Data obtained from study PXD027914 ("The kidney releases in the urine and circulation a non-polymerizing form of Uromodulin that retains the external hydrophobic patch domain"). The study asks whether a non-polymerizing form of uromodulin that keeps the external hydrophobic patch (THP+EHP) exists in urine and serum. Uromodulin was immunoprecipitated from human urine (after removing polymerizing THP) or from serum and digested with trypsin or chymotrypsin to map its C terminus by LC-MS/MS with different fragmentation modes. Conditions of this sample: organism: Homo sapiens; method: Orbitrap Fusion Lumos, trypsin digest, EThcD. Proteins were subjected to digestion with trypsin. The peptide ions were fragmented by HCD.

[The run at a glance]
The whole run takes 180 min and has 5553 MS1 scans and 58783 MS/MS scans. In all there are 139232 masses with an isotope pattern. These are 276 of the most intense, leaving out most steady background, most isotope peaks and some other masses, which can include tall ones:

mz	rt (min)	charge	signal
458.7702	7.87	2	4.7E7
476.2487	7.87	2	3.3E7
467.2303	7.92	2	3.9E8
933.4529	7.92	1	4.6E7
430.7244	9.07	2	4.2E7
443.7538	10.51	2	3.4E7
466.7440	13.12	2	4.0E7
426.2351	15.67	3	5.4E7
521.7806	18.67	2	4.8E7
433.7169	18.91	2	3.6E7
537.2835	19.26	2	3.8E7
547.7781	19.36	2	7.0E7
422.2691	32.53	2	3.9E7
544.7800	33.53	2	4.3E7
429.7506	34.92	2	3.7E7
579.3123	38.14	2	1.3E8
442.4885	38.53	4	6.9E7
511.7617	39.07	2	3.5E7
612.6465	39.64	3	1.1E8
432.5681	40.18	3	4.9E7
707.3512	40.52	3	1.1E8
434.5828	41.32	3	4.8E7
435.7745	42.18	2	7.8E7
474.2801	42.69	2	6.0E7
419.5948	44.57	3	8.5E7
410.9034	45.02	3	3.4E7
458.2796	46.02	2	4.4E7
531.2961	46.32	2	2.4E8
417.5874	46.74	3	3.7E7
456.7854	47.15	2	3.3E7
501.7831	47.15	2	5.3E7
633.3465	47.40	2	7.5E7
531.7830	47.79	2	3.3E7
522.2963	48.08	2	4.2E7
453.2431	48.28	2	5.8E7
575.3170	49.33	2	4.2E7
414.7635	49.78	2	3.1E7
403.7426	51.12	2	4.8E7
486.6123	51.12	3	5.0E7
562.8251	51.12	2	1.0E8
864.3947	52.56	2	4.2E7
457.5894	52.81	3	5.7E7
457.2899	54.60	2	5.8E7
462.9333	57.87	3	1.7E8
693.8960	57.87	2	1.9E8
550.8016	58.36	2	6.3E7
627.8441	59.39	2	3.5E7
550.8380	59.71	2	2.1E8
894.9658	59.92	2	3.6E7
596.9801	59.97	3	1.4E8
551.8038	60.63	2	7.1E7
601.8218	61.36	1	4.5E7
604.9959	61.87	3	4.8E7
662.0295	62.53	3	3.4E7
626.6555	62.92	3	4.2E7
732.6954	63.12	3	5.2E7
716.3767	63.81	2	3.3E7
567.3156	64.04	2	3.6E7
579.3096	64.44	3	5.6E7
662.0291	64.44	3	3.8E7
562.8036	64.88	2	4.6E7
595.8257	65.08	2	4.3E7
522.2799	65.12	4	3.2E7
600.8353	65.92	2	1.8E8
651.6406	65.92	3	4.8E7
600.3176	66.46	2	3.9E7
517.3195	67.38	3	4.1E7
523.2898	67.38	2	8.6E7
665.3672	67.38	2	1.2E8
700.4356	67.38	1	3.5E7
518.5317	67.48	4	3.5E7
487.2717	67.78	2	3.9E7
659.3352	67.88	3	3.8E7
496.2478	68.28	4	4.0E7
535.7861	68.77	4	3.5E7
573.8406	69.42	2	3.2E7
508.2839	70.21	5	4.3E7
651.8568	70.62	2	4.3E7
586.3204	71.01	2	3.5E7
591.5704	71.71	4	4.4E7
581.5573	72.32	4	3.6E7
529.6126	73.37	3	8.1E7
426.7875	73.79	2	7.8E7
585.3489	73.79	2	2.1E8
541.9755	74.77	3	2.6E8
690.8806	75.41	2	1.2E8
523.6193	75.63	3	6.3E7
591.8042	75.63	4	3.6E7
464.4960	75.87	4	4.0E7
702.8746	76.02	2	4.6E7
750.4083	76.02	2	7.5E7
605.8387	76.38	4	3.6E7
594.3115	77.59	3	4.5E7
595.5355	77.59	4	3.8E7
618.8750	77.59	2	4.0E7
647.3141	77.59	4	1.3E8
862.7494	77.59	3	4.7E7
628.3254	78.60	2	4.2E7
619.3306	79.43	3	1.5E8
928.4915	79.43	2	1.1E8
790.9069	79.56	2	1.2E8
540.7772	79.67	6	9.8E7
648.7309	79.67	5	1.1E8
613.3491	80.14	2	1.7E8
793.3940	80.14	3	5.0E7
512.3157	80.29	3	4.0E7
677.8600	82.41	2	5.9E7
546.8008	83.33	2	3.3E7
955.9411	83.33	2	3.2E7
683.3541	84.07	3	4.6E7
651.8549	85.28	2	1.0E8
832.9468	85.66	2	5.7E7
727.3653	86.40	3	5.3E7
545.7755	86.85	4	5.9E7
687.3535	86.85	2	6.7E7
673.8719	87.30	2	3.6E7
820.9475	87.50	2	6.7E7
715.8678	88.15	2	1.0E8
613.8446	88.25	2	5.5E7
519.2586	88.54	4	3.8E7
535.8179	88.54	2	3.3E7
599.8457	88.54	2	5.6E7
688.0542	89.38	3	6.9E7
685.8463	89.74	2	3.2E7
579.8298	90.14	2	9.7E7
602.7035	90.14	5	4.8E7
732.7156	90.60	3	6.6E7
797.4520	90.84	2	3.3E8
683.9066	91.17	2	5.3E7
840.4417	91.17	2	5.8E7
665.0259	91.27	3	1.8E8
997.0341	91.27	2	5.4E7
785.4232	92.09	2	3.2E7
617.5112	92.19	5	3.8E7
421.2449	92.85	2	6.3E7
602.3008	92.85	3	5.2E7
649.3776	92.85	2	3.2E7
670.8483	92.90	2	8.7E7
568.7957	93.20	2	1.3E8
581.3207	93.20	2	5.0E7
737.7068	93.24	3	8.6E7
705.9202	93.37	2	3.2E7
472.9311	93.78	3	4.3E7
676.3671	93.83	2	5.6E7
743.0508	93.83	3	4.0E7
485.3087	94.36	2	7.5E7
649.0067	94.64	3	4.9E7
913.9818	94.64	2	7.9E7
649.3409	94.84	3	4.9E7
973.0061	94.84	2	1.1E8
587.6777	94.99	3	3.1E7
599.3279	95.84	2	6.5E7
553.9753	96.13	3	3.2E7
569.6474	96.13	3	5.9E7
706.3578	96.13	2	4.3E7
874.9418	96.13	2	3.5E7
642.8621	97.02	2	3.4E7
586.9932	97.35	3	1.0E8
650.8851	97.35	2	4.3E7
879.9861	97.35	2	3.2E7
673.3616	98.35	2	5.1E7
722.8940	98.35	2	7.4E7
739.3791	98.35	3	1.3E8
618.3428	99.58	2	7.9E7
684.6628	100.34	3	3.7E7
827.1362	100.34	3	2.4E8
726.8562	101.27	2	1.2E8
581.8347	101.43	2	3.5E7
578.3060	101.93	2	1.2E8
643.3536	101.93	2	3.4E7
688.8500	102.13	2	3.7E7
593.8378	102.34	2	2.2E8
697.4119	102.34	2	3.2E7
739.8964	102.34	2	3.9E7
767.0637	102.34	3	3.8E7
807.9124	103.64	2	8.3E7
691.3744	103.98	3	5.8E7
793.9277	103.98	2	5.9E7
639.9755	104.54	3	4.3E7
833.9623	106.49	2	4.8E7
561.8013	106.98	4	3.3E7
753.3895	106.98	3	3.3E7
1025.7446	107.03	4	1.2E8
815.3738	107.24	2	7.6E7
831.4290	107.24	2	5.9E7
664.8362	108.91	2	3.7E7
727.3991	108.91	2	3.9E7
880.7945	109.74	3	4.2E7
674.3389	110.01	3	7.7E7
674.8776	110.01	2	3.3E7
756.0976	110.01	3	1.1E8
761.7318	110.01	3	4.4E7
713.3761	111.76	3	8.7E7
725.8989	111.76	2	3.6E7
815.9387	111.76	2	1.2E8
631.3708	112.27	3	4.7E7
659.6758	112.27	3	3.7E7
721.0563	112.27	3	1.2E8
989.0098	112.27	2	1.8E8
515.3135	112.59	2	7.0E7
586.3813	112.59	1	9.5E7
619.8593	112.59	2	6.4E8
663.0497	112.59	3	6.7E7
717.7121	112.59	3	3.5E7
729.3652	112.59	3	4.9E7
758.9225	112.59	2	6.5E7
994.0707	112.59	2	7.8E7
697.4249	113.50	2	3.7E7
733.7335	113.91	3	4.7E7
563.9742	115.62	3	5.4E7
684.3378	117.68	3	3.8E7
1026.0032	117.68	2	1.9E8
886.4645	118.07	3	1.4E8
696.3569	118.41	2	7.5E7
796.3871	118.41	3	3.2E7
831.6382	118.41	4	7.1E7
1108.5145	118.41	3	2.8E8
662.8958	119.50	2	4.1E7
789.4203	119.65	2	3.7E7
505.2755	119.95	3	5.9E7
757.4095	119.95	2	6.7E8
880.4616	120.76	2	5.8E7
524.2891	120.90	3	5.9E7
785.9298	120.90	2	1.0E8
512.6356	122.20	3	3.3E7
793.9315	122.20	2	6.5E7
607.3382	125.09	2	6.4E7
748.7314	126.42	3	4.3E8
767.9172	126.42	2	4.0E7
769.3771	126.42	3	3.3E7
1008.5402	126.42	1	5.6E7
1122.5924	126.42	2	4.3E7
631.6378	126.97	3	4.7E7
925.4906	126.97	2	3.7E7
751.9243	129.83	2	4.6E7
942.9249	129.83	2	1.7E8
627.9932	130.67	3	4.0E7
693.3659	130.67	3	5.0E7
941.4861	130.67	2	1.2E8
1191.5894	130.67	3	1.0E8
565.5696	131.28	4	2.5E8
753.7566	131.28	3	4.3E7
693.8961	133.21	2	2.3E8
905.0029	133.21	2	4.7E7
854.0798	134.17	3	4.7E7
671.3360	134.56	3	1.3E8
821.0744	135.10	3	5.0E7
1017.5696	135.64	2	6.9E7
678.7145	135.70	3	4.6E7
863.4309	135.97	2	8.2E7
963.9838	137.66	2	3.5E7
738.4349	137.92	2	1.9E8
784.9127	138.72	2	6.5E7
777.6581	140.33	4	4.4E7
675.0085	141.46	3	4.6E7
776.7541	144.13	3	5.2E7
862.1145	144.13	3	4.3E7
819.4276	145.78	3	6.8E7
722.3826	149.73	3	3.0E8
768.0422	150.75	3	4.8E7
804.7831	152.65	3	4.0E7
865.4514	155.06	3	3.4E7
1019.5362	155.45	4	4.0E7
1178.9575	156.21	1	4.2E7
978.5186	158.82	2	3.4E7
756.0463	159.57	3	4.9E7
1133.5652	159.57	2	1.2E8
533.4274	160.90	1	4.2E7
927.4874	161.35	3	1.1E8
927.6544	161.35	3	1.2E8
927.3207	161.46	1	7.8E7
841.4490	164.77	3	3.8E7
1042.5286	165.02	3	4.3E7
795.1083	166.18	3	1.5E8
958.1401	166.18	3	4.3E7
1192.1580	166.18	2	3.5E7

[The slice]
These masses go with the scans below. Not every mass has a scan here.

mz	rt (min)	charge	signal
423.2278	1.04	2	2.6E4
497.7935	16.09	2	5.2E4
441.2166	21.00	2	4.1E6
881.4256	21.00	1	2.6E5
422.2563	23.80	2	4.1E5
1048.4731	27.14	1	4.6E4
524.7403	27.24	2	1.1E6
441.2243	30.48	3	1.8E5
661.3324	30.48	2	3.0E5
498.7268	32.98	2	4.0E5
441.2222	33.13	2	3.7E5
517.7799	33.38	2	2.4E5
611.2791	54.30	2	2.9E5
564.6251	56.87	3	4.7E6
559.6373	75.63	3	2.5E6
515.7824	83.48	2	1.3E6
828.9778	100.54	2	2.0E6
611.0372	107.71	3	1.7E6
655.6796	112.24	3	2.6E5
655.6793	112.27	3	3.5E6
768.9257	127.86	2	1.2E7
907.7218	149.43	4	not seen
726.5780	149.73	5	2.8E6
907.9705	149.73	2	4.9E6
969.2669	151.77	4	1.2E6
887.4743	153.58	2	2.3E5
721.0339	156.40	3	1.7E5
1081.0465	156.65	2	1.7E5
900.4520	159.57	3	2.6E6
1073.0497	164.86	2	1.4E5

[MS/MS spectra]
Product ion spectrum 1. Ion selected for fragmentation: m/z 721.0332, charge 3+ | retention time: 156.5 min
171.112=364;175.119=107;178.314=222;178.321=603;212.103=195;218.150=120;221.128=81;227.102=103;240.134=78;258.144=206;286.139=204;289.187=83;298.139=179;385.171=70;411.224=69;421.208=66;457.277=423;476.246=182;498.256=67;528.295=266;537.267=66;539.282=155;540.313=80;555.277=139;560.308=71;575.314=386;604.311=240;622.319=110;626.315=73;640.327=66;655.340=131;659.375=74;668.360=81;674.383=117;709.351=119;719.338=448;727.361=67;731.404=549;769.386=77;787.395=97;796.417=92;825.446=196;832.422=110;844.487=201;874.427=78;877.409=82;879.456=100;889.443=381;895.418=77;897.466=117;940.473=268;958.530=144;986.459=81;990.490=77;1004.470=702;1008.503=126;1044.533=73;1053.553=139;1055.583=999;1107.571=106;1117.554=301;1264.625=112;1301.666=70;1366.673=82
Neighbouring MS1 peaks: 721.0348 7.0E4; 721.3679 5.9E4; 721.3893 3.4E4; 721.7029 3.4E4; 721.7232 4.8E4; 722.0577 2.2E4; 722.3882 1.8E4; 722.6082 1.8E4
Fragment assignments:
218.15: y2
289.19: y3
457.28: y5
604.31: y6
719.34: y7
832.42: y8
889.44: y9
1004.47: y10
1117.55: y11
1264.63: y12
171.11: b2
258.14: b3
555.28: b6
668.36: b7
796.42: b8
897.47: b9
1044.53: b10
540.31: y6-CH4SO
655.34: y7-CH4SO
825.45: y9-CH4SO
940.47: y10-CH4SO
986.46: y10-H2O
1053.55: y11-CH4SO
1301.67: y13-CH4SO
240.13: b3-H2O
537.27: b6-H2O
879.46: b9-H2O
298.14: int. PEA
385.17: int. SPEA
411.22: int. PEAL
539.28: int. PEALQ
640.33: int. PEALQT
What it could be:
#1 GISPEALQTFIDGLDM(+15.99)PAAAK (secure)
Probably co-isolated: VADYPFTTLVPNLGVVSVDR/3 at m/z 721.39, with y1 175.12, b3 286.14, y4 476.25, y5 575.31, y6 674.38, y7 731.40, y8 844.49, b8 895.42, y9 958.53, b9 1008.50, y10 1055.58, b10 1107.57

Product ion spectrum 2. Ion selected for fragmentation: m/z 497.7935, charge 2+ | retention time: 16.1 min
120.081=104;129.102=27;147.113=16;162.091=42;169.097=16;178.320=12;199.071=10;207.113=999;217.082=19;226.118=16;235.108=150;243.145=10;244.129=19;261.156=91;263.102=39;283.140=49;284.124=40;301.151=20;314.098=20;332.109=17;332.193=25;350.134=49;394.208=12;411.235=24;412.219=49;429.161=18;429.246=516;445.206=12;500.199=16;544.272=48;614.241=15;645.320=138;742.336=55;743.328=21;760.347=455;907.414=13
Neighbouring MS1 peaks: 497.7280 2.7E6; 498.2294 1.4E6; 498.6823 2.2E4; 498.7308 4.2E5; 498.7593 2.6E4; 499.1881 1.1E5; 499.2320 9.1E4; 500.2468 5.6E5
Fragment assignments: -
What it could be:
#1 AIIAIHNSR (uncertain)
Probably co-isolated: SFDTDPANK/2 at m/z 497.73, with y1 147.11, b2 235.11, y2 261.16, y3 332.19, b3 350.13, y4 429.25, y5 544.27, y6 645.32, y7 760.35, y8 907.41

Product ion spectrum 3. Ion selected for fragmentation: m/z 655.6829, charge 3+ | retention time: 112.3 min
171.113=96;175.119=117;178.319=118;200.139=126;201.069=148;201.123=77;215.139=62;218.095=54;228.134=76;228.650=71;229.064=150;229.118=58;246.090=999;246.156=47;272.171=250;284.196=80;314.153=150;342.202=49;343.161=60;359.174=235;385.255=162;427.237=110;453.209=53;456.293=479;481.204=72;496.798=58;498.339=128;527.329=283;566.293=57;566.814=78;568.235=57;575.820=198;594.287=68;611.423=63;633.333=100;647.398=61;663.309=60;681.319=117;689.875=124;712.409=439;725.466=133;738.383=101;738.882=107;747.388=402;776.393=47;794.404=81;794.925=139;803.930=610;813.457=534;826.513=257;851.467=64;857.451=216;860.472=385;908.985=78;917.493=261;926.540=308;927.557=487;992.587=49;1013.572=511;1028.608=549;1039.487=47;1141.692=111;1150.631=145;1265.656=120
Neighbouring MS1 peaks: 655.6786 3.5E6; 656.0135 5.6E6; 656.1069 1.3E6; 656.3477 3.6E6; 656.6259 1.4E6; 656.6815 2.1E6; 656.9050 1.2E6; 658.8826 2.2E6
Fragment assignments:
175.12: y1
246.16: y2
456.29: y4
228.65: y4(2+)
527.33: y5
712.41: y7
813.46: y8
926.54: y9
1013.57: y10
1150.63: y11
575.82: y11(2+)
1265.66: y12
633.33: y12(2+)
689.88: y13(2+)
747.39: y14(2+)
803.93: y15(2+)
860.47: y16(2+)
917.49: y17(2+)
246.09: b2
359.17: b3
1039.49: b9
566.81: y11-H2O(2+)
738.38: y14-H2O(2+)
738.88: y14-NH3(2+)
794.93: y15-H2O(2+)
851.47: y16-H2O(2+)
908.99: y17-NH3(2+)
229.06: b2-NH3
218.10: a2
200.14: int. NI-CO
201.12: int. SL
215.14: int. LT
228.13: int. NI
229.12: int. LD
342.20: int. ILD
453.21: int. LDHS
481.20: int. DLDH
What it could be:
#1 MNILDLDHSLTGQAPIAR (probable)
Probably co-isolated: GLLTTTNLLLPR/2 at m/z 656.40, with b2 171.11, y2 272.17, b3 284.20, y3 385.26, y4 498.34, y5 611.42, y6 725.47, y7 826.51, y8 927.56, y9 1028.61, y10 1141.69

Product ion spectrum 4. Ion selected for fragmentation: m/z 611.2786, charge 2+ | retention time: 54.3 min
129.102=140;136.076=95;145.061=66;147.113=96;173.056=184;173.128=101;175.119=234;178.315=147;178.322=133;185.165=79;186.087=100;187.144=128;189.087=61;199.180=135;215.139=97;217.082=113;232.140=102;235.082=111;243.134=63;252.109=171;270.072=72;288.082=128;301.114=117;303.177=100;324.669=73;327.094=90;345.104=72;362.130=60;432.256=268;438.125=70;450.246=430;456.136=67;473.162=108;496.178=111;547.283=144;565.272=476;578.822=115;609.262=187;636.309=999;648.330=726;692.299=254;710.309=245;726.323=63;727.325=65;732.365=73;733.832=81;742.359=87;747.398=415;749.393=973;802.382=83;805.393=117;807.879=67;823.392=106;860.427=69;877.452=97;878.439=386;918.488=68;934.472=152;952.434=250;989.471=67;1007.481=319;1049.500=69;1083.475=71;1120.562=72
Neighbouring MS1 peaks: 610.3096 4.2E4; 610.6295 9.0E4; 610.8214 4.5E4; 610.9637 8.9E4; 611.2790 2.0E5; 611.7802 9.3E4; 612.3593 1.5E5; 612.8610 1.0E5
Fragment assignments:
175.12: y1
232.14: y2
303.18: y3
450.25: y4
565.27: y5
636.31: y6
749.39: y7
877.45: y8
934.47: y9
1049.50: y10
173.06: b2
288.08: b3
345.10: b4
473.16: b5
732.37: y7-NH3
860.43: y8-NH3
270.07: b3-H2O
327.09: b4-H2O
456.14: b5-NH3
145.06: a2
186.09: int. GQ
301.11: int. DGQ
What it could be:
#1 GDDGQLADFAGR (secure)

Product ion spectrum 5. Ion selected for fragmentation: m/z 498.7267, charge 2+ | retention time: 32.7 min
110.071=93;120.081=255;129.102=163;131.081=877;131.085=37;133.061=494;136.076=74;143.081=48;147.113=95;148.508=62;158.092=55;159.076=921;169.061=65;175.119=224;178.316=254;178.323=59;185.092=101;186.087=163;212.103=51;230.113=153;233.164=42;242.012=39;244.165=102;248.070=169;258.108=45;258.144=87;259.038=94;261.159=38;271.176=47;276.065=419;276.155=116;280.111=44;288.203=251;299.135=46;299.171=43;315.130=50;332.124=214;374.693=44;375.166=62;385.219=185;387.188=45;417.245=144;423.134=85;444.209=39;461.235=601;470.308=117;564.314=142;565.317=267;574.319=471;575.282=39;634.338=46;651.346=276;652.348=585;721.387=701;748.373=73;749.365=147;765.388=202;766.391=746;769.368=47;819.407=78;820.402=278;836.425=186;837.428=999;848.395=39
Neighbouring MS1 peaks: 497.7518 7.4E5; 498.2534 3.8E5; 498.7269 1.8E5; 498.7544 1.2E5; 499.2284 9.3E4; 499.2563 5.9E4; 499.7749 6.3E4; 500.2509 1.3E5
Fragment assignments:
147.11: y1
276.16: y2
461.24: y4
574.32: y5
721.39: y6
276.07: b2
423.13: b3
129.10: y1-H2O
258.14: y2-H2O
387.19: y3-NH3
444.21: y4-NH3
248.07: a2
299.17: int. LGQ
315.13: int. GQE
120.08: imm(F)
What it could be:
#1 DC(+57.02)FLGQEK (secure)
Probably co-isolated: SAANSFEIR/2 at m/z 497.75, with b2 159.08, y1 175.12, b3 230.11, y2 288.20, y3 417.25, y4 564.31, y5 651.35, y6 765.39, y7 836.43

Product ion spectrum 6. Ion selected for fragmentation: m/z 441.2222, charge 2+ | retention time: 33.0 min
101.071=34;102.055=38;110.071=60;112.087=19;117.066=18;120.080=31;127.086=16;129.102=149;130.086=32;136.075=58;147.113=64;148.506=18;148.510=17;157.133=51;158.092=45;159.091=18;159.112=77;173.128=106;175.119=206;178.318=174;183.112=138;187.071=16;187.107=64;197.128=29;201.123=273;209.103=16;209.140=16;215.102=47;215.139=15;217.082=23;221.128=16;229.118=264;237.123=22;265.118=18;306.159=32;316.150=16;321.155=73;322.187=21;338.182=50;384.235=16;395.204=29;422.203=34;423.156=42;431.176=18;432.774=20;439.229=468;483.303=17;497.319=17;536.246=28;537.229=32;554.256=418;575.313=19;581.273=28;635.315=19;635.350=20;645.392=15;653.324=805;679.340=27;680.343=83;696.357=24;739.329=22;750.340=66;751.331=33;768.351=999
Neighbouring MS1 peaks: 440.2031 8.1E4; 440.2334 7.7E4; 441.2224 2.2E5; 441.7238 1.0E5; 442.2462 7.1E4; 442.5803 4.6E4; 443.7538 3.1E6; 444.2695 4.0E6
Fragment assignments:
175.12: y1
338.18: y2
439.23: y3
554.26: y4
653.32: y5
768.35: y6
229.12: b2
158.09: y1-NH3
321.16: y2-NH3
422.20: y3-NH3
536.25: y4-H2O
537.23: y4-NH3
635.32: y5-H2O
750.34: y6-H2O
751.33: y6-NH3
201.12: a2
187.11: int. DV-CO
215.10: int. DV
217.08: int. DT
237.12: int. TY-CO
265.12: int. TY
316.15: int. VDT
431.18: int. DVDT
112.09: imm(R-NH3)
136.08: imm(Y)
What it could be:
#1 IDVDTYR (secure)

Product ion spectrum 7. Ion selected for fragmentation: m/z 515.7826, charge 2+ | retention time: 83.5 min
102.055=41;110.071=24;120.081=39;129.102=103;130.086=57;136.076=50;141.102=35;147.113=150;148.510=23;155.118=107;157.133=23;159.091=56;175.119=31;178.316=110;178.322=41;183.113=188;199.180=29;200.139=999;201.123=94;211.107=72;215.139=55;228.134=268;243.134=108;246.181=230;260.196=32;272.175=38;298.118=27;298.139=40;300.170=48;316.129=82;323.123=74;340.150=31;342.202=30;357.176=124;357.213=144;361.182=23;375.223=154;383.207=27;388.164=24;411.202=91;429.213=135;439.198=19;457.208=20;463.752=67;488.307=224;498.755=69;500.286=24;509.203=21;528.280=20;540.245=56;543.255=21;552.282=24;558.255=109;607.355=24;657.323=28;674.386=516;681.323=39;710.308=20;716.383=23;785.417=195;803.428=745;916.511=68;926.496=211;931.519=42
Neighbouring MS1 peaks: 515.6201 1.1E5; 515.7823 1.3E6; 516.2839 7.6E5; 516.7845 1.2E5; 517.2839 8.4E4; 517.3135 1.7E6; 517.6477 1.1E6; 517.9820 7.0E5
Fragment assignments:
147.11: y1
246.18: y2
375.22: y3
488.31: y4
674.39: y5
803.43: y6
916.51: y7
228.13: b2
357.18: b3
543.26: b4
129.10: y1-H2O
130.09: y1-NH3
357.21: y3-H2O
785.42: y6-H2O
211.11: b2-NH3
340.15: b3-NH3
200.14: a2
215.14: int. LE-CO
243.13: int. LE
272.18: int. WL-CO
298.12: int. EW-H2O
300.17: int. WL
316.13: int. EW
342.20: int. LEV
411.20: int. LEW-H2O
429.21: int. LEW
528.28: int. WLEV
558.26: int. EWLE
102.06: imm(E)
159.09: imm(W)
What it could be:
#1 NLEWLEVK (secure)

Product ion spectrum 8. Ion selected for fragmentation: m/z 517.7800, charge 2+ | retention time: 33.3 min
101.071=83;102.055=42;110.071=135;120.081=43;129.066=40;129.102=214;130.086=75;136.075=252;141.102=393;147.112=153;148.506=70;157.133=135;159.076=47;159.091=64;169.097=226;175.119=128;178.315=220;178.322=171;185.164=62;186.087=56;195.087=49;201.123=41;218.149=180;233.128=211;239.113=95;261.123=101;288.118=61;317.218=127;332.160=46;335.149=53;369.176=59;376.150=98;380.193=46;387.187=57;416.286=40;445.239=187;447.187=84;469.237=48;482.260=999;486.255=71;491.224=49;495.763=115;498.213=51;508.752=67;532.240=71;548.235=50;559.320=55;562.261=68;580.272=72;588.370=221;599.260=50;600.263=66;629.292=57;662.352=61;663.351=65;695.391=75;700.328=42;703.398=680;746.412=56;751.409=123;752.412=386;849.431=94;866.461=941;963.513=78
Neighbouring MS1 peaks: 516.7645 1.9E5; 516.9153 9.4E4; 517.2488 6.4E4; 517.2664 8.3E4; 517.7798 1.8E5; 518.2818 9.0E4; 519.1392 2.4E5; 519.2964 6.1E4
Fragment assignments:
147.11: y1
218.15: y2
317.22: y3
416.29: y4
588.37: y6
703.40: y7
866.46: y8
963.51: y9
482.26: y9(2+)
169.10: b2
332.16: b3
447.19: b4
129.10: y1-H2O
130.09: y1-NH3
201.12: y2-NH3
849.43: y8-NH3
700.33: b7-H2O
141.10: a2
233.13: int. PY-CO
261.12: int. PY
288.12: int. DAT
376.15: int. PYD
387.19: int. DATV
548.24: int. PYDAT
136.08: imm(Y)
What it could be:
#1 APYDATVVAK (secure)
Probably co-isolated: EIHEALQQTYC(+57.02)R/3 at m/z 516.58, with y1 175.12, y2 335.15, b3 380.19, y3 498.21, b5 580.27, y4 599.26

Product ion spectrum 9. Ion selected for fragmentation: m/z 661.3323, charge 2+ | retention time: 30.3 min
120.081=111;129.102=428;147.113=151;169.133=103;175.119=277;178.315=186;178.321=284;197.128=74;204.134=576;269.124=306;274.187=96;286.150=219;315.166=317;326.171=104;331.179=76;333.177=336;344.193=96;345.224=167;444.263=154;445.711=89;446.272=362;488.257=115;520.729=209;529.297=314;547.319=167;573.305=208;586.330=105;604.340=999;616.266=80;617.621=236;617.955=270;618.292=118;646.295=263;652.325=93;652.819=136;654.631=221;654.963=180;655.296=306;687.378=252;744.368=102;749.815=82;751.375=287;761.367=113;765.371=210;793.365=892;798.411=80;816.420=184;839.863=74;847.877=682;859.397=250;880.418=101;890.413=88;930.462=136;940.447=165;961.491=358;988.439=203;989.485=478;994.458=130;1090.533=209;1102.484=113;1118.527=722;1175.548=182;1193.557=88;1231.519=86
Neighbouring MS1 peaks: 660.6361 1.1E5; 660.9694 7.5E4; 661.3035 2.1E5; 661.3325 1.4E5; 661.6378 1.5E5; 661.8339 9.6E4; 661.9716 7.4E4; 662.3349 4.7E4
Fragment assignments:
147.11: y1
204.13: y2
333.18: y3
529.30: y5
646.30: b5
793.37: b6
890.41: b7
445.71: b7(2+)
989.49: b8
1118.53: b9
1175.55: b10
129.10: y1-H2O
315.17: y3-H2O
765.37: a6
961.49: a8
1090.53: a9
652.33: prec-H2O(2+)
652.82: prec-NH3(2+)
326.17: int. PVE
120.08: imm(F)
What it could be:
#1 RVETC(+57.02)FPVEGK (secure)

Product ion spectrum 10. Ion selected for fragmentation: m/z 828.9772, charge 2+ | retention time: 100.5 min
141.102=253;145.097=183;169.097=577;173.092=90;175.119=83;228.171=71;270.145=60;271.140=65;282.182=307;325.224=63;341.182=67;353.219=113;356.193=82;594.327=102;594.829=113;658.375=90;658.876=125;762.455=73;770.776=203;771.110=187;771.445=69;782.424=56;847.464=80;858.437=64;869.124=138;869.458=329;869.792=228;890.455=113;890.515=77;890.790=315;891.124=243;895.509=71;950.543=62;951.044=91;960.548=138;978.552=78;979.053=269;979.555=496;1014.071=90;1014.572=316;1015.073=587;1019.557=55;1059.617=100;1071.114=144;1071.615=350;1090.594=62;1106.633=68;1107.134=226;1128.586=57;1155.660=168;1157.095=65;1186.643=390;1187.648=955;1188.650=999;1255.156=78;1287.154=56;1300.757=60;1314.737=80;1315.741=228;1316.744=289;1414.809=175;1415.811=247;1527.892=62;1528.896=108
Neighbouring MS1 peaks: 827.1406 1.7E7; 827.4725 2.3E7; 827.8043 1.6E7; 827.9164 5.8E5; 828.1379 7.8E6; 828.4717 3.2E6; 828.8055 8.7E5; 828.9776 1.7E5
Fragment assignments:
175.12: y1
847.46: y7
960.55: y8
1059.62: y9
1300.76: y11
356.19: b3
What it could be:
#1 INQLQVLQTLQTTR as its M+1 isotope (uncertain)

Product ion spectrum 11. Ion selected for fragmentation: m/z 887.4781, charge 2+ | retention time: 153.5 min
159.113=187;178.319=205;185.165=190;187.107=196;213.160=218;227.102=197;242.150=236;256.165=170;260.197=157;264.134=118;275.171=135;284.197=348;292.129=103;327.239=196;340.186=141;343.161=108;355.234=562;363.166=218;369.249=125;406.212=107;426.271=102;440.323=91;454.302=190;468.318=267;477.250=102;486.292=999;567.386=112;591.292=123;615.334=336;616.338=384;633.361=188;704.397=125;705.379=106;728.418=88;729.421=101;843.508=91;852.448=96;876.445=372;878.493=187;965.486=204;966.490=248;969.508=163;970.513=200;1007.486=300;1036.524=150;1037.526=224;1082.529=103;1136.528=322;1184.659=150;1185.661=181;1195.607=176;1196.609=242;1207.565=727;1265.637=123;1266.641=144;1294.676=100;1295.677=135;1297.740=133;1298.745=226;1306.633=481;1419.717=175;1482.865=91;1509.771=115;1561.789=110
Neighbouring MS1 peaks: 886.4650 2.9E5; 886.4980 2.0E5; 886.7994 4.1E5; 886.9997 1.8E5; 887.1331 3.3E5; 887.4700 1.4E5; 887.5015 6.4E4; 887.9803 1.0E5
Fragment assignments:
260.20: y2
486.29: y4
633.36: y5
704.40: y6
876.45: y8
1007.49: y9
1136.53: y10
1207.57: y11
1306.63: y12
1419.72: y13
1561.79: y15
213.16: b2
284.20: b3
355.23: b4
468.32: b5
567.39: b6
616.34: y5-NH3
185.17: a2
327.24: a4
440.32: a5
227.10: int. PE
242.15: int. VAA
256.17: int. AAL
340.19: int. PEL
What it could be:
#1 IVAALVAEMGDAFPELK (secure)
Probably co-isolated: SVLQNAAREPEVVDLANFLNAMGAK/3 at m/z 886.47, with b2 187.11, y3 275.17, y4 406.21, y5 477.25, y6 591.29, y9 965.49, b9 969.51, y10 1036.52, b11 1195.61, b12 1294.68

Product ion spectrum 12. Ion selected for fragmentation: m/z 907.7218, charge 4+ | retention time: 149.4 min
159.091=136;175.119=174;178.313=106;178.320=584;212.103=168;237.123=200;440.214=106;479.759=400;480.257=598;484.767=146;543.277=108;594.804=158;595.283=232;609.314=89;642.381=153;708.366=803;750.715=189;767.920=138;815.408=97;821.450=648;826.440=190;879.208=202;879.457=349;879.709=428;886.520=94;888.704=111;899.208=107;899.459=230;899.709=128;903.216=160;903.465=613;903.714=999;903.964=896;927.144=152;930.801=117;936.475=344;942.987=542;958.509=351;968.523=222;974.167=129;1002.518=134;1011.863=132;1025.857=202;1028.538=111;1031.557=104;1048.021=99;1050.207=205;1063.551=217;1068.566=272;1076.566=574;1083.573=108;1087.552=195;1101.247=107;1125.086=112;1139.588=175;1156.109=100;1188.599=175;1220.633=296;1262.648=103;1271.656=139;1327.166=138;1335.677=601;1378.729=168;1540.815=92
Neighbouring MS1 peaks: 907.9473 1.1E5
Fragment assignments:
175.12: y1
480.26: y4
595.28: y5
708.37: y6
821.45: y7
958.51: y8
479.76: y8(2+)
1087.55: y9
1188.60: y10
594.80: y10(2+)
750.72: y20(3+)
930.80: y25(3+)
1025.86: y28(3+)
1063.55: y29(3+)
1101.25: y30(3+)
1139.59: y31(3+)
879.21: y32(4+)
212.10: b2
440.21: b4
1378.73: b13
767.92: b14(2+)
1156.11: b22(2+)
1220.63: b23(2+)
1335.68: b25(2+)
936.48: b26(3+)
974.17: b27(3+)
1011.86: b28(3+)
1050.21: b29(3+)
1076.57: b20-NH3(2+)
1262.65: b24-NH3(2+)
1327.17: b25-NH3(2+)
903.22: prec-H2O(4+)
903.47: prec-NH3(4+)
879.46: y32(4+) M+1
879.71: y32(4+) M+2
903.71: prec-NH3(4+) M+1
903.96: prec-NH3(4+) M+2
What it could be:
#1 NPDILATIATRPDRPFSVGFAAETEHLLDYAAR (secure)

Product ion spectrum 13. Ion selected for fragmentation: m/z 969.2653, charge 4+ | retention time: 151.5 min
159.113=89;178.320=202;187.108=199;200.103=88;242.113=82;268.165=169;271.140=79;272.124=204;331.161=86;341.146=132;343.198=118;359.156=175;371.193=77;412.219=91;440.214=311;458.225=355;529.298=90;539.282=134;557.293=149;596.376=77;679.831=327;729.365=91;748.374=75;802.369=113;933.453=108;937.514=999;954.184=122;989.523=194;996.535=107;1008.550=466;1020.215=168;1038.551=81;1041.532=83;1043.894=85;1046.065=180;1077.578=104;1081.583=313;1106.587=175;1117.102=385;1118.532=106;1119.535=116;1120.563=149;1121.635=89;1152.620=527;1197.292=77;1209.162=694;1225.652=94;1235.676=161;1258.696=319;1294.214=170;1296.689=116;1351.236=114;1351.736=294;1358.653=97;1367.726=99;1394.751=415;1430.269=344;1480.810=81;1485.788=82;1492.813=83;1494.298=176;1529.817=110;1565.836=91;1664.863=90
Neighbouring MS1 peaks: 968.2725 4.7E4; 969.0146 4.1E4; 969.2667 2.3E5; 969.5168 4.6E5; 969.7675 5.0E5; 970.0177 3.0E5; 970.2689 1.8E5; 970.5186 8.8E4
Fragment assignments:
937.51: y8
1008.55: y9
1121.64: y10
1235.68: y11
1492.81: y13
1664.86: y15
989.52: y18(2+)
1046.07: y19(2+)
1081.58: y20(2+)
1117.10: y21(2+)
1152.62: y22(2+)
1209.16: y23(2+)
1258.70: y24(2+)
1294.21: y25(2+)
1351.24: y26(2+)
1394.75: y27(2+)
1430.27: y28(2+)
1494.30: y29(2+)
996.54: y29(3+)
1529.82: y30(2+)
1020.22: y30(3+)
1043.89: y31(3+)
1077.58: y32(3+)
1106.59: y33(3+)
187.11: b2
343.20: b4
458.23: b5
557.29: b6
1358.65: b15
412.22: y7-NH3(2+)
1485.79: y29-NH3(2+)
268.17: b3-H2O
440.21: b5-H2O
539.28: b6-H2O
159.11: a2
529.30: a6
200.10: int. AQ
271.14: int. AAQ
272.12: int. VGD
331.16: int. STAA
359.16: int. SVGD
371.19: int. VGDV
1351.74: y26(2+) M+1
What it could be:
#1 VSVGDVSTAAQASNAVLAAAIANKGDEKNIAPGLQFFTK (secure)

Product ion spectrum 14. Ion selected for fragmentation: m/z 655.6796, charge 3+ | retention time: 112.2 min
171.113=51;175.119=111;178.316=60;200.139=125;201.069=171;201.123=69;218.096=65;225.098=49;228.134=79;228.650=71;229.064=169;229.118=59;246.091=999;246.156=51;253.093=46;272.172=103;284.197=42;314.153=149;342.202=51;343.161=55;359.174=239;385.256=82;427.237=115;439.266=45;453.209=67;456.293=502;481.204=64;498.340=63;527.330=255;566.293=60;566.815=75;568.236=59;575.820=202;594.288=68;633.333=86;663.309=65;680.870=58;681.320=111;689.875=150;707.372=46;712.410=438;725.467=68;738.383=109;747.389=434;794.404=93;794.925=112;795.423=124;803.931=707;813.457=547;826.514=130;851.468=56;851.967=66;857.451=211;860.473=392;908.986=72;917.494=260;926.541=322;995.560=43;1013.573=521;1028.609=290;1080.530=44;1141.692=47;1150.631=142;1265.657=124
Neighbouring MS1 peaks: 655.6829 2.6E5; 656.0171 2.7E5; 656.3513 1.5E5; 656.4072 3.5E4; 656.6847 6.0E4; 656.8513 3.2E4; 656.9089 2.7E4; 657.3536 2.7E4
Same precursor as scan 3 and at about the same time. The peaks in common include scan 3's y11(2+), y12, y12(2+), y13(2+), y14(2+), y15(2+), y16(2+) and y17(2+).
Fragment assignments:
175.12: y1
246.16: y2
456.29: y4
228.65: y4(2+)
527.33: y5
712.41: y7
813.46: y8
926.54: y9
1013.57: y10
1150.63: y11
575.82: y11(2+)
1265.66: y12
633.33: y12(2+)
689.88: y13(2+)
747.39: y14(2+)
803.93: y15(2+)
860.47: y16(2+)
917.49: y17(2+)
246.09: b2
359.17: b3
439.27: y4-NH3
995.56: y10-H2O
566.82: y11-H2O(2+)
680.87: y13-H2O(2+)
738.38: y14-H2O(2+)
794.93: y15-H2O(2+)
795.42: y15-NH3(2+)
851.47: y16-H2O(2+)
851.97: y16-NH3(2+)
908.99: y17-NH3(2+)
229.06: b2-NH3
218.10: a2
200.14: int. NI-CO
201.12: int. SL
225.10: int. HS
228.13: int. NI
229.12: int. LD
253.09: int. DH
342.20: int. ILD
453.21: int. LDHS
481.20: int. DLDH
What it could be:
#1 MNILDLDHSLTGQAPIAR (secure)
Probably co-isolated: GLLTTTNLLLPR/2 at m/z 656.40, with b2 171.11, y2 272.17, b3 284.20, y3 385.26, y4 498.34, y6 725.47, y7 826.51, y9 1028.61, y10 1141.69

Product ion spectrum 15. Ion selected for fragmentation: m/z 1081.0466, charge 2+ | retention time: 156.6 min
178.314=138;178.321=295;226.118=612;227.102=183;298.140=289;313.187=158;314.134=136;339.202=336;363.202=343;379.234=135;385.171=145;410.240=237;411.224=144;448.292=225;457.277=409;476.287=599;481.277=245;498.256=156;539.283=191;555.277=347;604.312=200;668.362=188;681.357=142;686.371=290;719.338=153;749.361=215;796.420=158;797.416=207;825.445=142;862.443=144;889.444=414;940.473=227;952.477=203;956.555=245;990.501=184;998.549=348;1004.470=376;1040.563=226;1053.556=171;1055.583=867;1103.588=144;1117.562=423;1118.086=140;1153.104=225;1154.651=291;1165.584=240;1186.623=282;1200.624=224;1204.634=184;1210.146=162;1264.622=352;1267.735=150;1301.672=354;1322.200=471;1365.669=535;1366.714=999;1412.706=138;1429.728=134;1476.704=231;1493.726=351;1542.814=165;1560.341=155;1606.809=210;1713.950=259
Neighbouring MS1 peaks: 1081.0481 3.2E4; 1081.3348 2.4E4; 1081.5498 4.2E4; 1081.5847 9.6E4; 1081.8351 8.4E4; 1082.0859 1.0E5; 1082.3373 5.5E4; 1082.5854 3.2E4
Same neutral mass as scan 1, at another charge and at about the same time. Shared peaks include scan 1's b8, y5, y6, y7, y9, y10, y11 and y12.
Fragment assignments:
457.28: y5
604.31: y6
719.34: y7
889.44: y9
1004.47: y10
1117.56: y11
1264.62: y12
1365.67: y13
1493.73: y14
1606.81: y15
952.48: y18(2+)
555.28: b6
668.36: b7
796.42: b8
825.45: y9-CH4SO
940.47: y10-CH4SO
1053.56: y11-CH4SO
1200.62: y12-CH4SO
1301.67: y13-CH4SO
1429.73: y14-CH4SO
1476.70: y14-NH3
1542.81: y15-CH4SO
298.14: int. PEA
313.19: int. ALQ
314.13: int. SPE
385.17: int. SPEA
411.22: int. PEAL
539.28: int. PEALQ
What it could be:
#1 GISPEALQTFIDGLDM(+15.99)PAAAK (secure)
Probably co-isolated: VADYPFTTLVPNLGVVSVDR/2 at m/z 1081.58, with y10 1055.58, y11 1154.65, y12 1267.74, y16 1713.95

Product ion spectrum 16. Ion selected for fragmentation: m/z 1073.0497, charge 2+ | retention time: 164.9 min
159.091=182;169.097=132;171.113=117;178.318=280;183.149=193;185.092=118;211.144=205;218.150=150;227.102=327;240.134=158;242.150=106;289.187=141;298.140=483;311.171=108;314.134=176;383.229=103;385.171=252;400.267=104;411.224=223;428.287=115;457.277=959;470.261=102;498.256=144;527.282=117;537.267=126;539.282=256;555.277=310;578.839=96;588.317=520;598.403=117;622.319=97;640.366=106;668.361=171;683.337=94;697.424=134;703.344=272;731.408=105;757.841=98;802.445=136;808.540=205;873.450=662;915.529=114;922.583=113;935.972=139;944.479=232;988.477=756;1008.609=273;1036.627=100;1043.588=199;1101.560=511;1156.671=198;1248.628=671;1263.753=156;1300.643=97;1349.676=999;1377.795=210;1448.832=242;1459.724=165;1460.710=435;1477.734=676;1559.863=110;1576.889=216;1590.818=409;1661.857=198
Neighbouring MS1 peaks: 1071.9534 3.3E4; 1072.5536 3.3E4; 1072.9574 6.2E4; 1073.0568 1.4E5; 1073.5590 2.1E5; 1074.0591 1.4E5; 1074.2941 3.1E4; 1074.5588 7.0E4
Relative to scan 1, the neutral mass is about 15.99 Da lighter. Recurring here: that scan's b2, b6, b7, y2, y3 and y5. Shifted by that mass: scan 1's y6 to 588.32, y7 to 703.34, y9 to 873.45, y10 to 988.48, y11 to 1101.56.
Fragment assignments:
218.15: y2
289.19: y3
457.28: y5
588.32: y6
703.34: y7
873.45: y9
988.48: y10
1101.56: y11
1248.63: y12
1349.68: y13
1477.73: y14
1590.82: y15
1661.86: y16
944.48: y18(2+)
171.11: b2
555.28: b6
668.36: b7
1459.72: y14-H2O
1460.71: y14-NH3
935.97: y18-NH3(2+)
240.13: b3-H2O
537.27: b6-H2O
527.28: a6
640.37: a7
169.10: int. PA
185.09: int. SP
227.10: int. PE
242.15: int. LQ
298.14: int. PEA
311.17: int. PAAA
314.13: int. SPE
385.17: int. SPEA
411.22: int. PEAL
539.28: int. PEALQ
What it could be:
#1 GISPEALQTFIDGLDMPAAAK (secure)

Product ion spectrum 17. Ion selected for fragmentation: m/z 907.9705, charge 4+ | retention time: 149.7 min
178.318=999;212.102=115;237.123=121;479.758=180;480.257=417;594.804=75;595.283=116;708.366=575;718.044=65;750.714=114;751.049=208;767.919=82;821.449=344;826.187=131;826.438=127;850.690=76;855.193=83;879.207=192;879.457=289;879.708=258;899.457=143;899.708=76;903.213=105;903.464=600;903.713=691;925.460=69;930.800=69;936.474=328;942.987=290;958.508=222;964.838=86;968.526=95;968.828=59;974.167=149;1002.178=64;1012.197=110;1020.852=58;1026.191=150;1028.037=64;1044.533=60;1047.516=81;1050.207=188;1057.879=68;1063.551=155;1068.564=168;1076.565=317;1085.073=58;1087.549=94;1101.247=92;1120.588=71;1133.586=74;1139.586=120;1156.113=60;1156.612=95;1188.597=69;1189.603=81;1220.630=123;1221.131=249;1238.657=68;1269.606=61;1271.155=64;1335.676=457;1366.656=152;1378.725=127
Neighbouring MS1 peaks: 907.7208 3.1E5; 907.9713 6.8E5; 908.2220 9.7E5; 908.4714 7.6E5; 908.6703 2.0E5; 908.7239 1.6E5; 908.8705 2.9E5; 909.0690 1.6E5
Fragment assignments:
480.26: y4
595.28: y5
708.37: y6
821.45: y7
958.51: y8
479.76: y8(2+)
1087.55: y9
1188.60: y10
594.80: y10(2+)
925.46: y17(2+)
1047.52: y19(2+)
750.71: y20(3+)
930.80: y25(3+)
1002.18: y27(3+)
1063.55: y29(3+)
1101.25: y30(3+)
826.19: y30(4+)
1139.59: y31(3+)
879.21: y32(4+)
212.10: b2
1378.73: b13
767.92: b14(2+)
1085.07: b20(2+)
1120.59: b21(2+)
1156.11: b22(2+)
1220.63: b23(2+)
1271.16: b24(2+)
1335.68: b25(2+)
936.47: b26(3+)
974.17: b27(3+)
1050.21: b29(3+)
1076.57: b20-NH3(2+)
903.21: prec-H2O(4+)
903.46: prec-NH3(4+)
751.05: y20(3+) M+1
826.44: y30(4+) M+1
879.46: y32(4+) M+1
879.71: y32(4+) M+2
903.71: prec-NH3(4+) M+1
1156.61: b22(2+) M+1
1189.60: y10 M+1
1221.13: b23(2+) M+1
What it could be:
#1 NPDILATIATRPDRPFSVGFAAETEHLLDYAAR as its M+1 isotope (secure)

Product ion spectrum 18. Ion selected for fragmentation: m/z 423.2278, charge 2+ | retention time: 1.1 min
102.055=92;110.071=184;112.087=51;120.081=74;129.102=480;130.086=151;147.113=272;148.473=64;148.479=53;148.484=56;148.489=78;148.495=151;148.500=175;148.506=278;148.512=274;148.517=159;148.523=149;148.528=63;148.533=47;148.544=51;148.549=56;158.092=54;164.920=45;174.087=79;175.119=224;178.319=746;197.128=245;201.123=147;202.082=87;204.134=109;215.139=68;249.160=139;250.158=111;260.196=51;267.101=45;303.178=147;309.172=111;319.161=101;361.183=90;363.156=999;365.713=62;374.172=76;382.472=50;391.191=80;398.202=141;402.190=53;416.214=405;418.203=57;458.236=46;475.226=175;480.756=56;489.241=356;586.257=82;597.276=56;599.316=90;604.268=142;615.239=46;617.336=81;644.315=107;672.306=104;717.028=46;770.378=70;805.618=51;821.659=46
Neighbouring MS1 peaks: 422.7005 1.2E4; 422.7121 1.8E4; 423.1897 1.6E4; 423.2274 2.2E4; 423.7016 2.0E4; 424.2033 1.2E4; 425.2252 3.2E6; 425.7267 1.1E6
Fragment assignments:
175.12: y1
303.18: y2
418.20: y3
489.24: y4
604.27: y5
158.09: y1-NH3
586.26: y5-H2O
112.09: imm(R-NH3)
What it could be:
#1 KLDADQR (probable)

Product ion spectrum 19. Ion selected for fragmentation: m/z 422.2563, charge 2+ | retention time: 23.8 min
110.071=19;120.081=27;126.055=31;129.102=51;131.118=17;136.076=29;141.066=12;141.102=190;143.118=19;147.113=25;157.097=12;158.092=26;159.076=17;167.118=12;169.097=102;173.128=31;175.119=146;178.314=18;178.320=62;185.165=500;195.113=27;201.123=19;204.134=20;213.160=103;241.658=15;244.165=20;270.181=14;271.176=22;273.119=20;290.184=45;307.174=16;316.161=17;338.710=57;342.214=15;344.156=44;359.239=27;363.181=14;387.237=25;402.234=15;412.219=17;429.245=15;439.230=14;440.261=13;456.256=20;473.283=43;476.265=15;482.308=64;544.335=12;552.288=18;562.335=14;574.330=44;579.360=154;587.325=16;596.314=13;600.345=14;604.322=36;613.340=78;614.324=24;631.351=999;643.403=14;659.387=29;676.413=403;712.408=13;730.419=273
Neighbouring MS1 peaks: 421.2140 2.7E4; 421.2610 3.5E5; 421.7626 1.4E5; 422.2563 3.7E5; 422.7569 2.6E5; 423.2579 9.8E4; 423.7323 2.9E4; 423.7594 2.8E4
Fragment assignments:
175.12: y1
359.24: y3
473.28: y4
574.33: y5
631.35: y6
730.42: y7
213.16: b2
270.18: b3
158.09: y1-NH3
271.18: y2-NH3
342.21: y3-NH3
456.26: y4-NH3
613.34: y6-H2O
614.32: y6-NH3
307.17: y6-H2O(2+)
712.41: y7-H2O
185.17: a2
129.10: int. VG-CO
141.07: int. GT-H2O
157.10: int. VG
159.08: int. GT
273.12: int. GTN
344.16: int. GTNA
What it could be:
#1 IVGTNALR (secure)

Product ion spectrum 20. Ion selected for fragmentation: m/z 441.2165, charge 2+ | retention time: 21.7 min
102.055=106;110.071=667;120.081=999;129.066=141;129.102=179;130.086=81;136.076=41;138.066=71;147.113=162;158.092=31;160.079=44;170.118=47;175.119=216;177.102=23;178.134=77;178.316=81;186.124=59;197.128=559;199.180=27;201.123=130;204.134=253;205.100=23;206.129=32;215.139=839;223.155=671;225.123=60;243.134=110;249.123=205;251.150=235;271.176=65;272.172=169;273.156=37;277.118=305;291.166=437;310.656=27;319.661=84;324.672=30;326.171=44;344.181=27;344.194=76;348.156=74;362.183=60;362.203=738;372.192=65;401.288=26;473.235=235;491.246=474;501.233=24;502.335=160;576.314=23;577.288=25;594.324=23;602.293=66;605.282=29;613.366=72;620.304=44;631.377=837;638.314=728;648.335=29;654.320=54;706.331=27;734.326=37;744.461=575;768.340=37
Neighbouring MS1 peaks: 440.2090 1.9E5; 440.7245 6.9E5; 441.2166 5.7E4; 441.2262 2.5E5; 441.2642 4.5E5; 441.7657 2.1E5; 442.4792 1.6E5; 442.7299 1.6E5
Fragment assignments:
147.11: y1
768.34: y6
243.13: b2
620.30: b5
129.10: y1-H2O
130.09: y1-NH3
225.12: b2-H2O
602.29: b5-H2O
215.14: a2
344.18: a3
102.06: imm(E)
120.08: imm(F)
What it could be:
#1 LEETFDK (probable)
Probably co-isolated: HIETILR/2 at m/z 441.26, with y1 175.12, b2 251.15, y3 401.29, y4 502.34, b5 594.32, y5 631.38, y6 744.46

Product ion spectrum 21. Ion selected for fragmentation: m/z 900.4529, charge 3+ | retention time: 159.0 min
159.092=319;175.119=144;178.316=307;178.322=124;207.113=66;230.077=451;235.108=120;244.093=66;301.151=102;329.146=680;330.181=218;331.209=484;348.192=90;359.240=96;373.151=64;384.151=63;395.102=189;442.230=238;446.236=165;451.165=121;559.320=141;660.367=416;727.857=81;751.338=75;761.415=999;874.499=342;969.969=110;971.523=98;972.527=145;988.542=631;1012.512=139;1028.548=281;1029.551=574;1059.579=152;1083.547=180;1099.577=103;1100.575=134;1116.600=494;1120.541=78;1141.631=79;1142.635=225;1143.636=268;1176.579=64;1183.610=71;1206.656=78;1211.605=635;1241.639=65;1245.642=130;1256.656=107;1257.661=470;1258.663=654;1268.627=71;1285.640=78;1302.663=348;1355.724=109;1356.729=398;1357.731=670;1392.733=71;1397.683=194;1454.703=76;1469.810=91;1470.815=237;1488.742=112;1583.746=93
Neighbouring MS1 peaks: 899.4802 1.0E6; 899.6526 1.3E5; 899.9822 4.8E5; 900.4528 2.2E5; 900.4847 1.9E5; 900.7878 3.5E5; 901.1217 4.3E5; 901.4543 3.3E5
Fragment assignments:
175.12: y1
331.21: y3
446.24: y4
559.32: y5
660.37: y6
761.42: y7
874.50: y8
988.54: y9
1059.58: y10
1116.60: y11
1245.64: y12
1302.66: y13
1488.74: y14
1176.58: y22(2+)
235.11: b2
348.19: b3
1012.51: b9
1083.55: b10
1211.61: b11
1397.68: b12
1454.70: b13
727.86: b13(2+)
1583.75: b14
969.97: b18(2+)
971.52: y9-NH3
1099.58: y11-NH3
1285.64: y13-NH3
330.18: b3-H2O
207.11: a2
1183.61: a11
244.09: int. GEG
373.15: int. WGE
159.09: imm(W)
1100.58: y11-NH3 M+1
What it could be:
#1 FSIIDALHDAQWGEGANLTTIDGVR (secure)
Probably co-isolated: DNVIVDLGNNAEALLAR/2 at m/z 898.98, with b2 230.08, b3 329.15, y3 359.24, b4 442.23, y10 1028.55, y11 1141.63, y12 1256.66, y13 1355.72

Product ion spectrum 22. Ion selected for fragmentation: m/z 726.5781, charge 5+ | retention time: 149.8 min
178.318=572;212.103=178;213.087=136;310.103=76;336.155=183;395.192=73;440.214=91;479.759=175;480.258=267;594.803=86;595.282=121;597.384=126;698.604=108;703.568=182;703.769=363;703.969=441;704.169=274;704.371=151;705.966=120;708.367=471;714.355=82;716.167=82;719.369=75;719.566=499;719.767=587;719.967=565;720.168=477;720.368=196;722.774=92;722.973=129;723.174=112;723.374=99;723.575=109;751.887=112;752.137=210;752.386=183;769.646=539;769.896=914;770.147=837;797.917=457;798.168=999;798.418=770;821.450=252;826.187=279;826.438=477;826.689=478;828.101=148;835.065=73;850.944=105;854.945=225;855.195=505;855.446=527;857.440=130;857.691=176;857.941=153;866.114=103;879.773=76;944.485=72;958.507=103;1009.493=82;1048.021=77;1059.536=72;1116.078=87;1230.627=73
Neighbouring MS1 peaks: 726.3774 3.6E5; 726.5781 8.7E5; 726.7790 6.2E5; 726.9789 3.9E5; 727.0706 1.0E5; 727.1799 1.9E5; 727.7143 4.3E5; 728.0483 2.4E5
Fragment assignments:
480.26: y4
595.28: y5
708.37: y6
821.45: y7
958.51: y8
479.76: y8(2+)
594.80: y10(2+)
703.57: y32(5+)
212.10: b2
440.21: b4
310.10: b3-NH3
722.77: prec-H2O(5+)
722.97: prec-NH3(5+)
703.77: y32(5+) M+1
703.97: y32(5+) M+2
704.17: y32(5+) M+3
723.17: prec-NH3(5+) M+1
723.37: prec-NH3(5+) M+2
723.58: prec-NH3(5+) M+3
What it could be:
#1 NPDILATIATRPDRPFSVGFAAETEHLLDYAAR as its M+1 isotope (probable)

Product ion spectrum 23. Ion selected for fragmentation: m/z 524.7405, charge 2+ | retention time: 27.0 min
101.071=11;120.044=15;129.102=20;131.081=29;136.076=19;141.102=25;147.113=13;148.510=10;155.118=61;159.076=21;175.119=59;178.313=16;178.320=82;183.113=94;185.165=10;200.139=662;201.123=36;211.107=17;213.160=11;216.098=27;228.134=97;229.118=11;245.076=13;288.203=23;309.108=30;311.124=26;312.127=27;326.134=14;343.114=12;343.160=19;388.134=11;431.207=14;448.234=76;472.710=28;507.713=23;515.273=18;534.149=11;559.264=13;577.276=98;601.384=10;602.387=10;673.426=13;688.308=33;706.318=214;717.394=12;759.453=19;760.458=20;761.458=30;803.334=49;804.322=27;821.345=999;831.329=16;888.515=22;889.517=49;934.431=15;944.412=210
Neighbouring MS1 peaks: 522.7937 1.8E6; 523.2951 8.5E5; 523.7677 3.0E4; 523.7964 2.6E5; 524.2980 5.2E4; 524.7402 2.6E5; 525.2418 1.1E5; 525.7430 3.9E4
Fragment assignments:
175.12: y1
288.20: y2
448.23: y3
577.28: y4
706.32: y5
821.35: y6
934.43: y7
228.13: b2
343.16: b3
431.21: y3-NH3
559.26: y4-H2O
688.31: y5-H2O
803.33: y6-H2O
804.32: y6-NH3
211.11: b2-NH3
326.13: b3-NH3
200.14: a2
201.12: int. ID-CO
229.12: int. ID
245.08: int. DE
534.15: int. DEEC(+57.02)
What it could be:
#1 NIDEEC(+57.02)LR (secure)

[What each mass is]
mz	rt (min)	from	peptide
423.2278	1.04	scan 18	KLDADQR
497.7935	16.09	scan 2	AIIAIHNSR (uncertain)
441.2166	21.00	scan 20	LEETFDK
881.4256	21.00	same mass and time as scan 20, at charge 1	LEETFDK
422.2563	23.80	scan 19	IVGTNALR
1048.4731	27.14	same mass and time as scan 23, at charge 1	NIDEEC(+57.02)LR
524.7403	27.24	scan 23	NIDEEC(+57.02)LR
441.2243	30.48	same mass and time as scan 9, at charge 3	RVETC(+57.02)FPVEGK
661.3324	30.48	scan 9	RVETC(+57.02)FPVEGK
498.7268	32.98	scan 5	DC(+57.02)FLGQEK
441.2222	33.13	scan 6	IDVDTYR
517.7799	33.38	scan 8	APYDATVVAK
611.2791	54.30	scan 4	GDDGQLADFAGR
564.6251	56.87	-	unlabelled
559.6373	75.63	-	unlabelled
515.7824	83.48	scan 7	NLEWLEVK
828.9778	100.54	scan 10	INQLQVLQTLQTTR as its M+1 isotope (uncertain)
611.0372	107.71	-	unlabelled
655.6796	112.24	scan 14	MNILDLDHSLTGQAPIAR
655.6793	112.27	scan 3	MNILDLDHSLTGQAPIAR
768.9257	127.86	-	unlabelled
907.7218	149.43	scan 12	NPDILATIATRPDRPFSVGFAAETEHLLDYAAR
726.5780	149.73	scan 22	NPDILATIATRPDRPFSVGFAAETEHLLDYAAR as its M+1 isotope
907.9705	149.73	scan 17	NPDILATIATRPDRPFSVGFAAETEHLLDYAAR as its M+1 isotope
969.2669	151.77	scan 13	VSVGDVSTAAQASNAVLAAAIANKGDEKNIAPGLQFFTK
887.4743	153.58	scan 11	IVAALVAEMGDAFPELK
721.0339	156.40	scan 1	GISPEALQTFIDGLDM(+15.99)PAAAK
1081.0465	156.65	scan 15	GISPEALQTFIDGLDM(+15.99)PAAAK
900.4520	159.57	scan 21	FSIIDALHDAQWGEGANLTTIDGVR
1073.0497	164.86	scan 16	GISPEALQTFIDGLDMPAAAK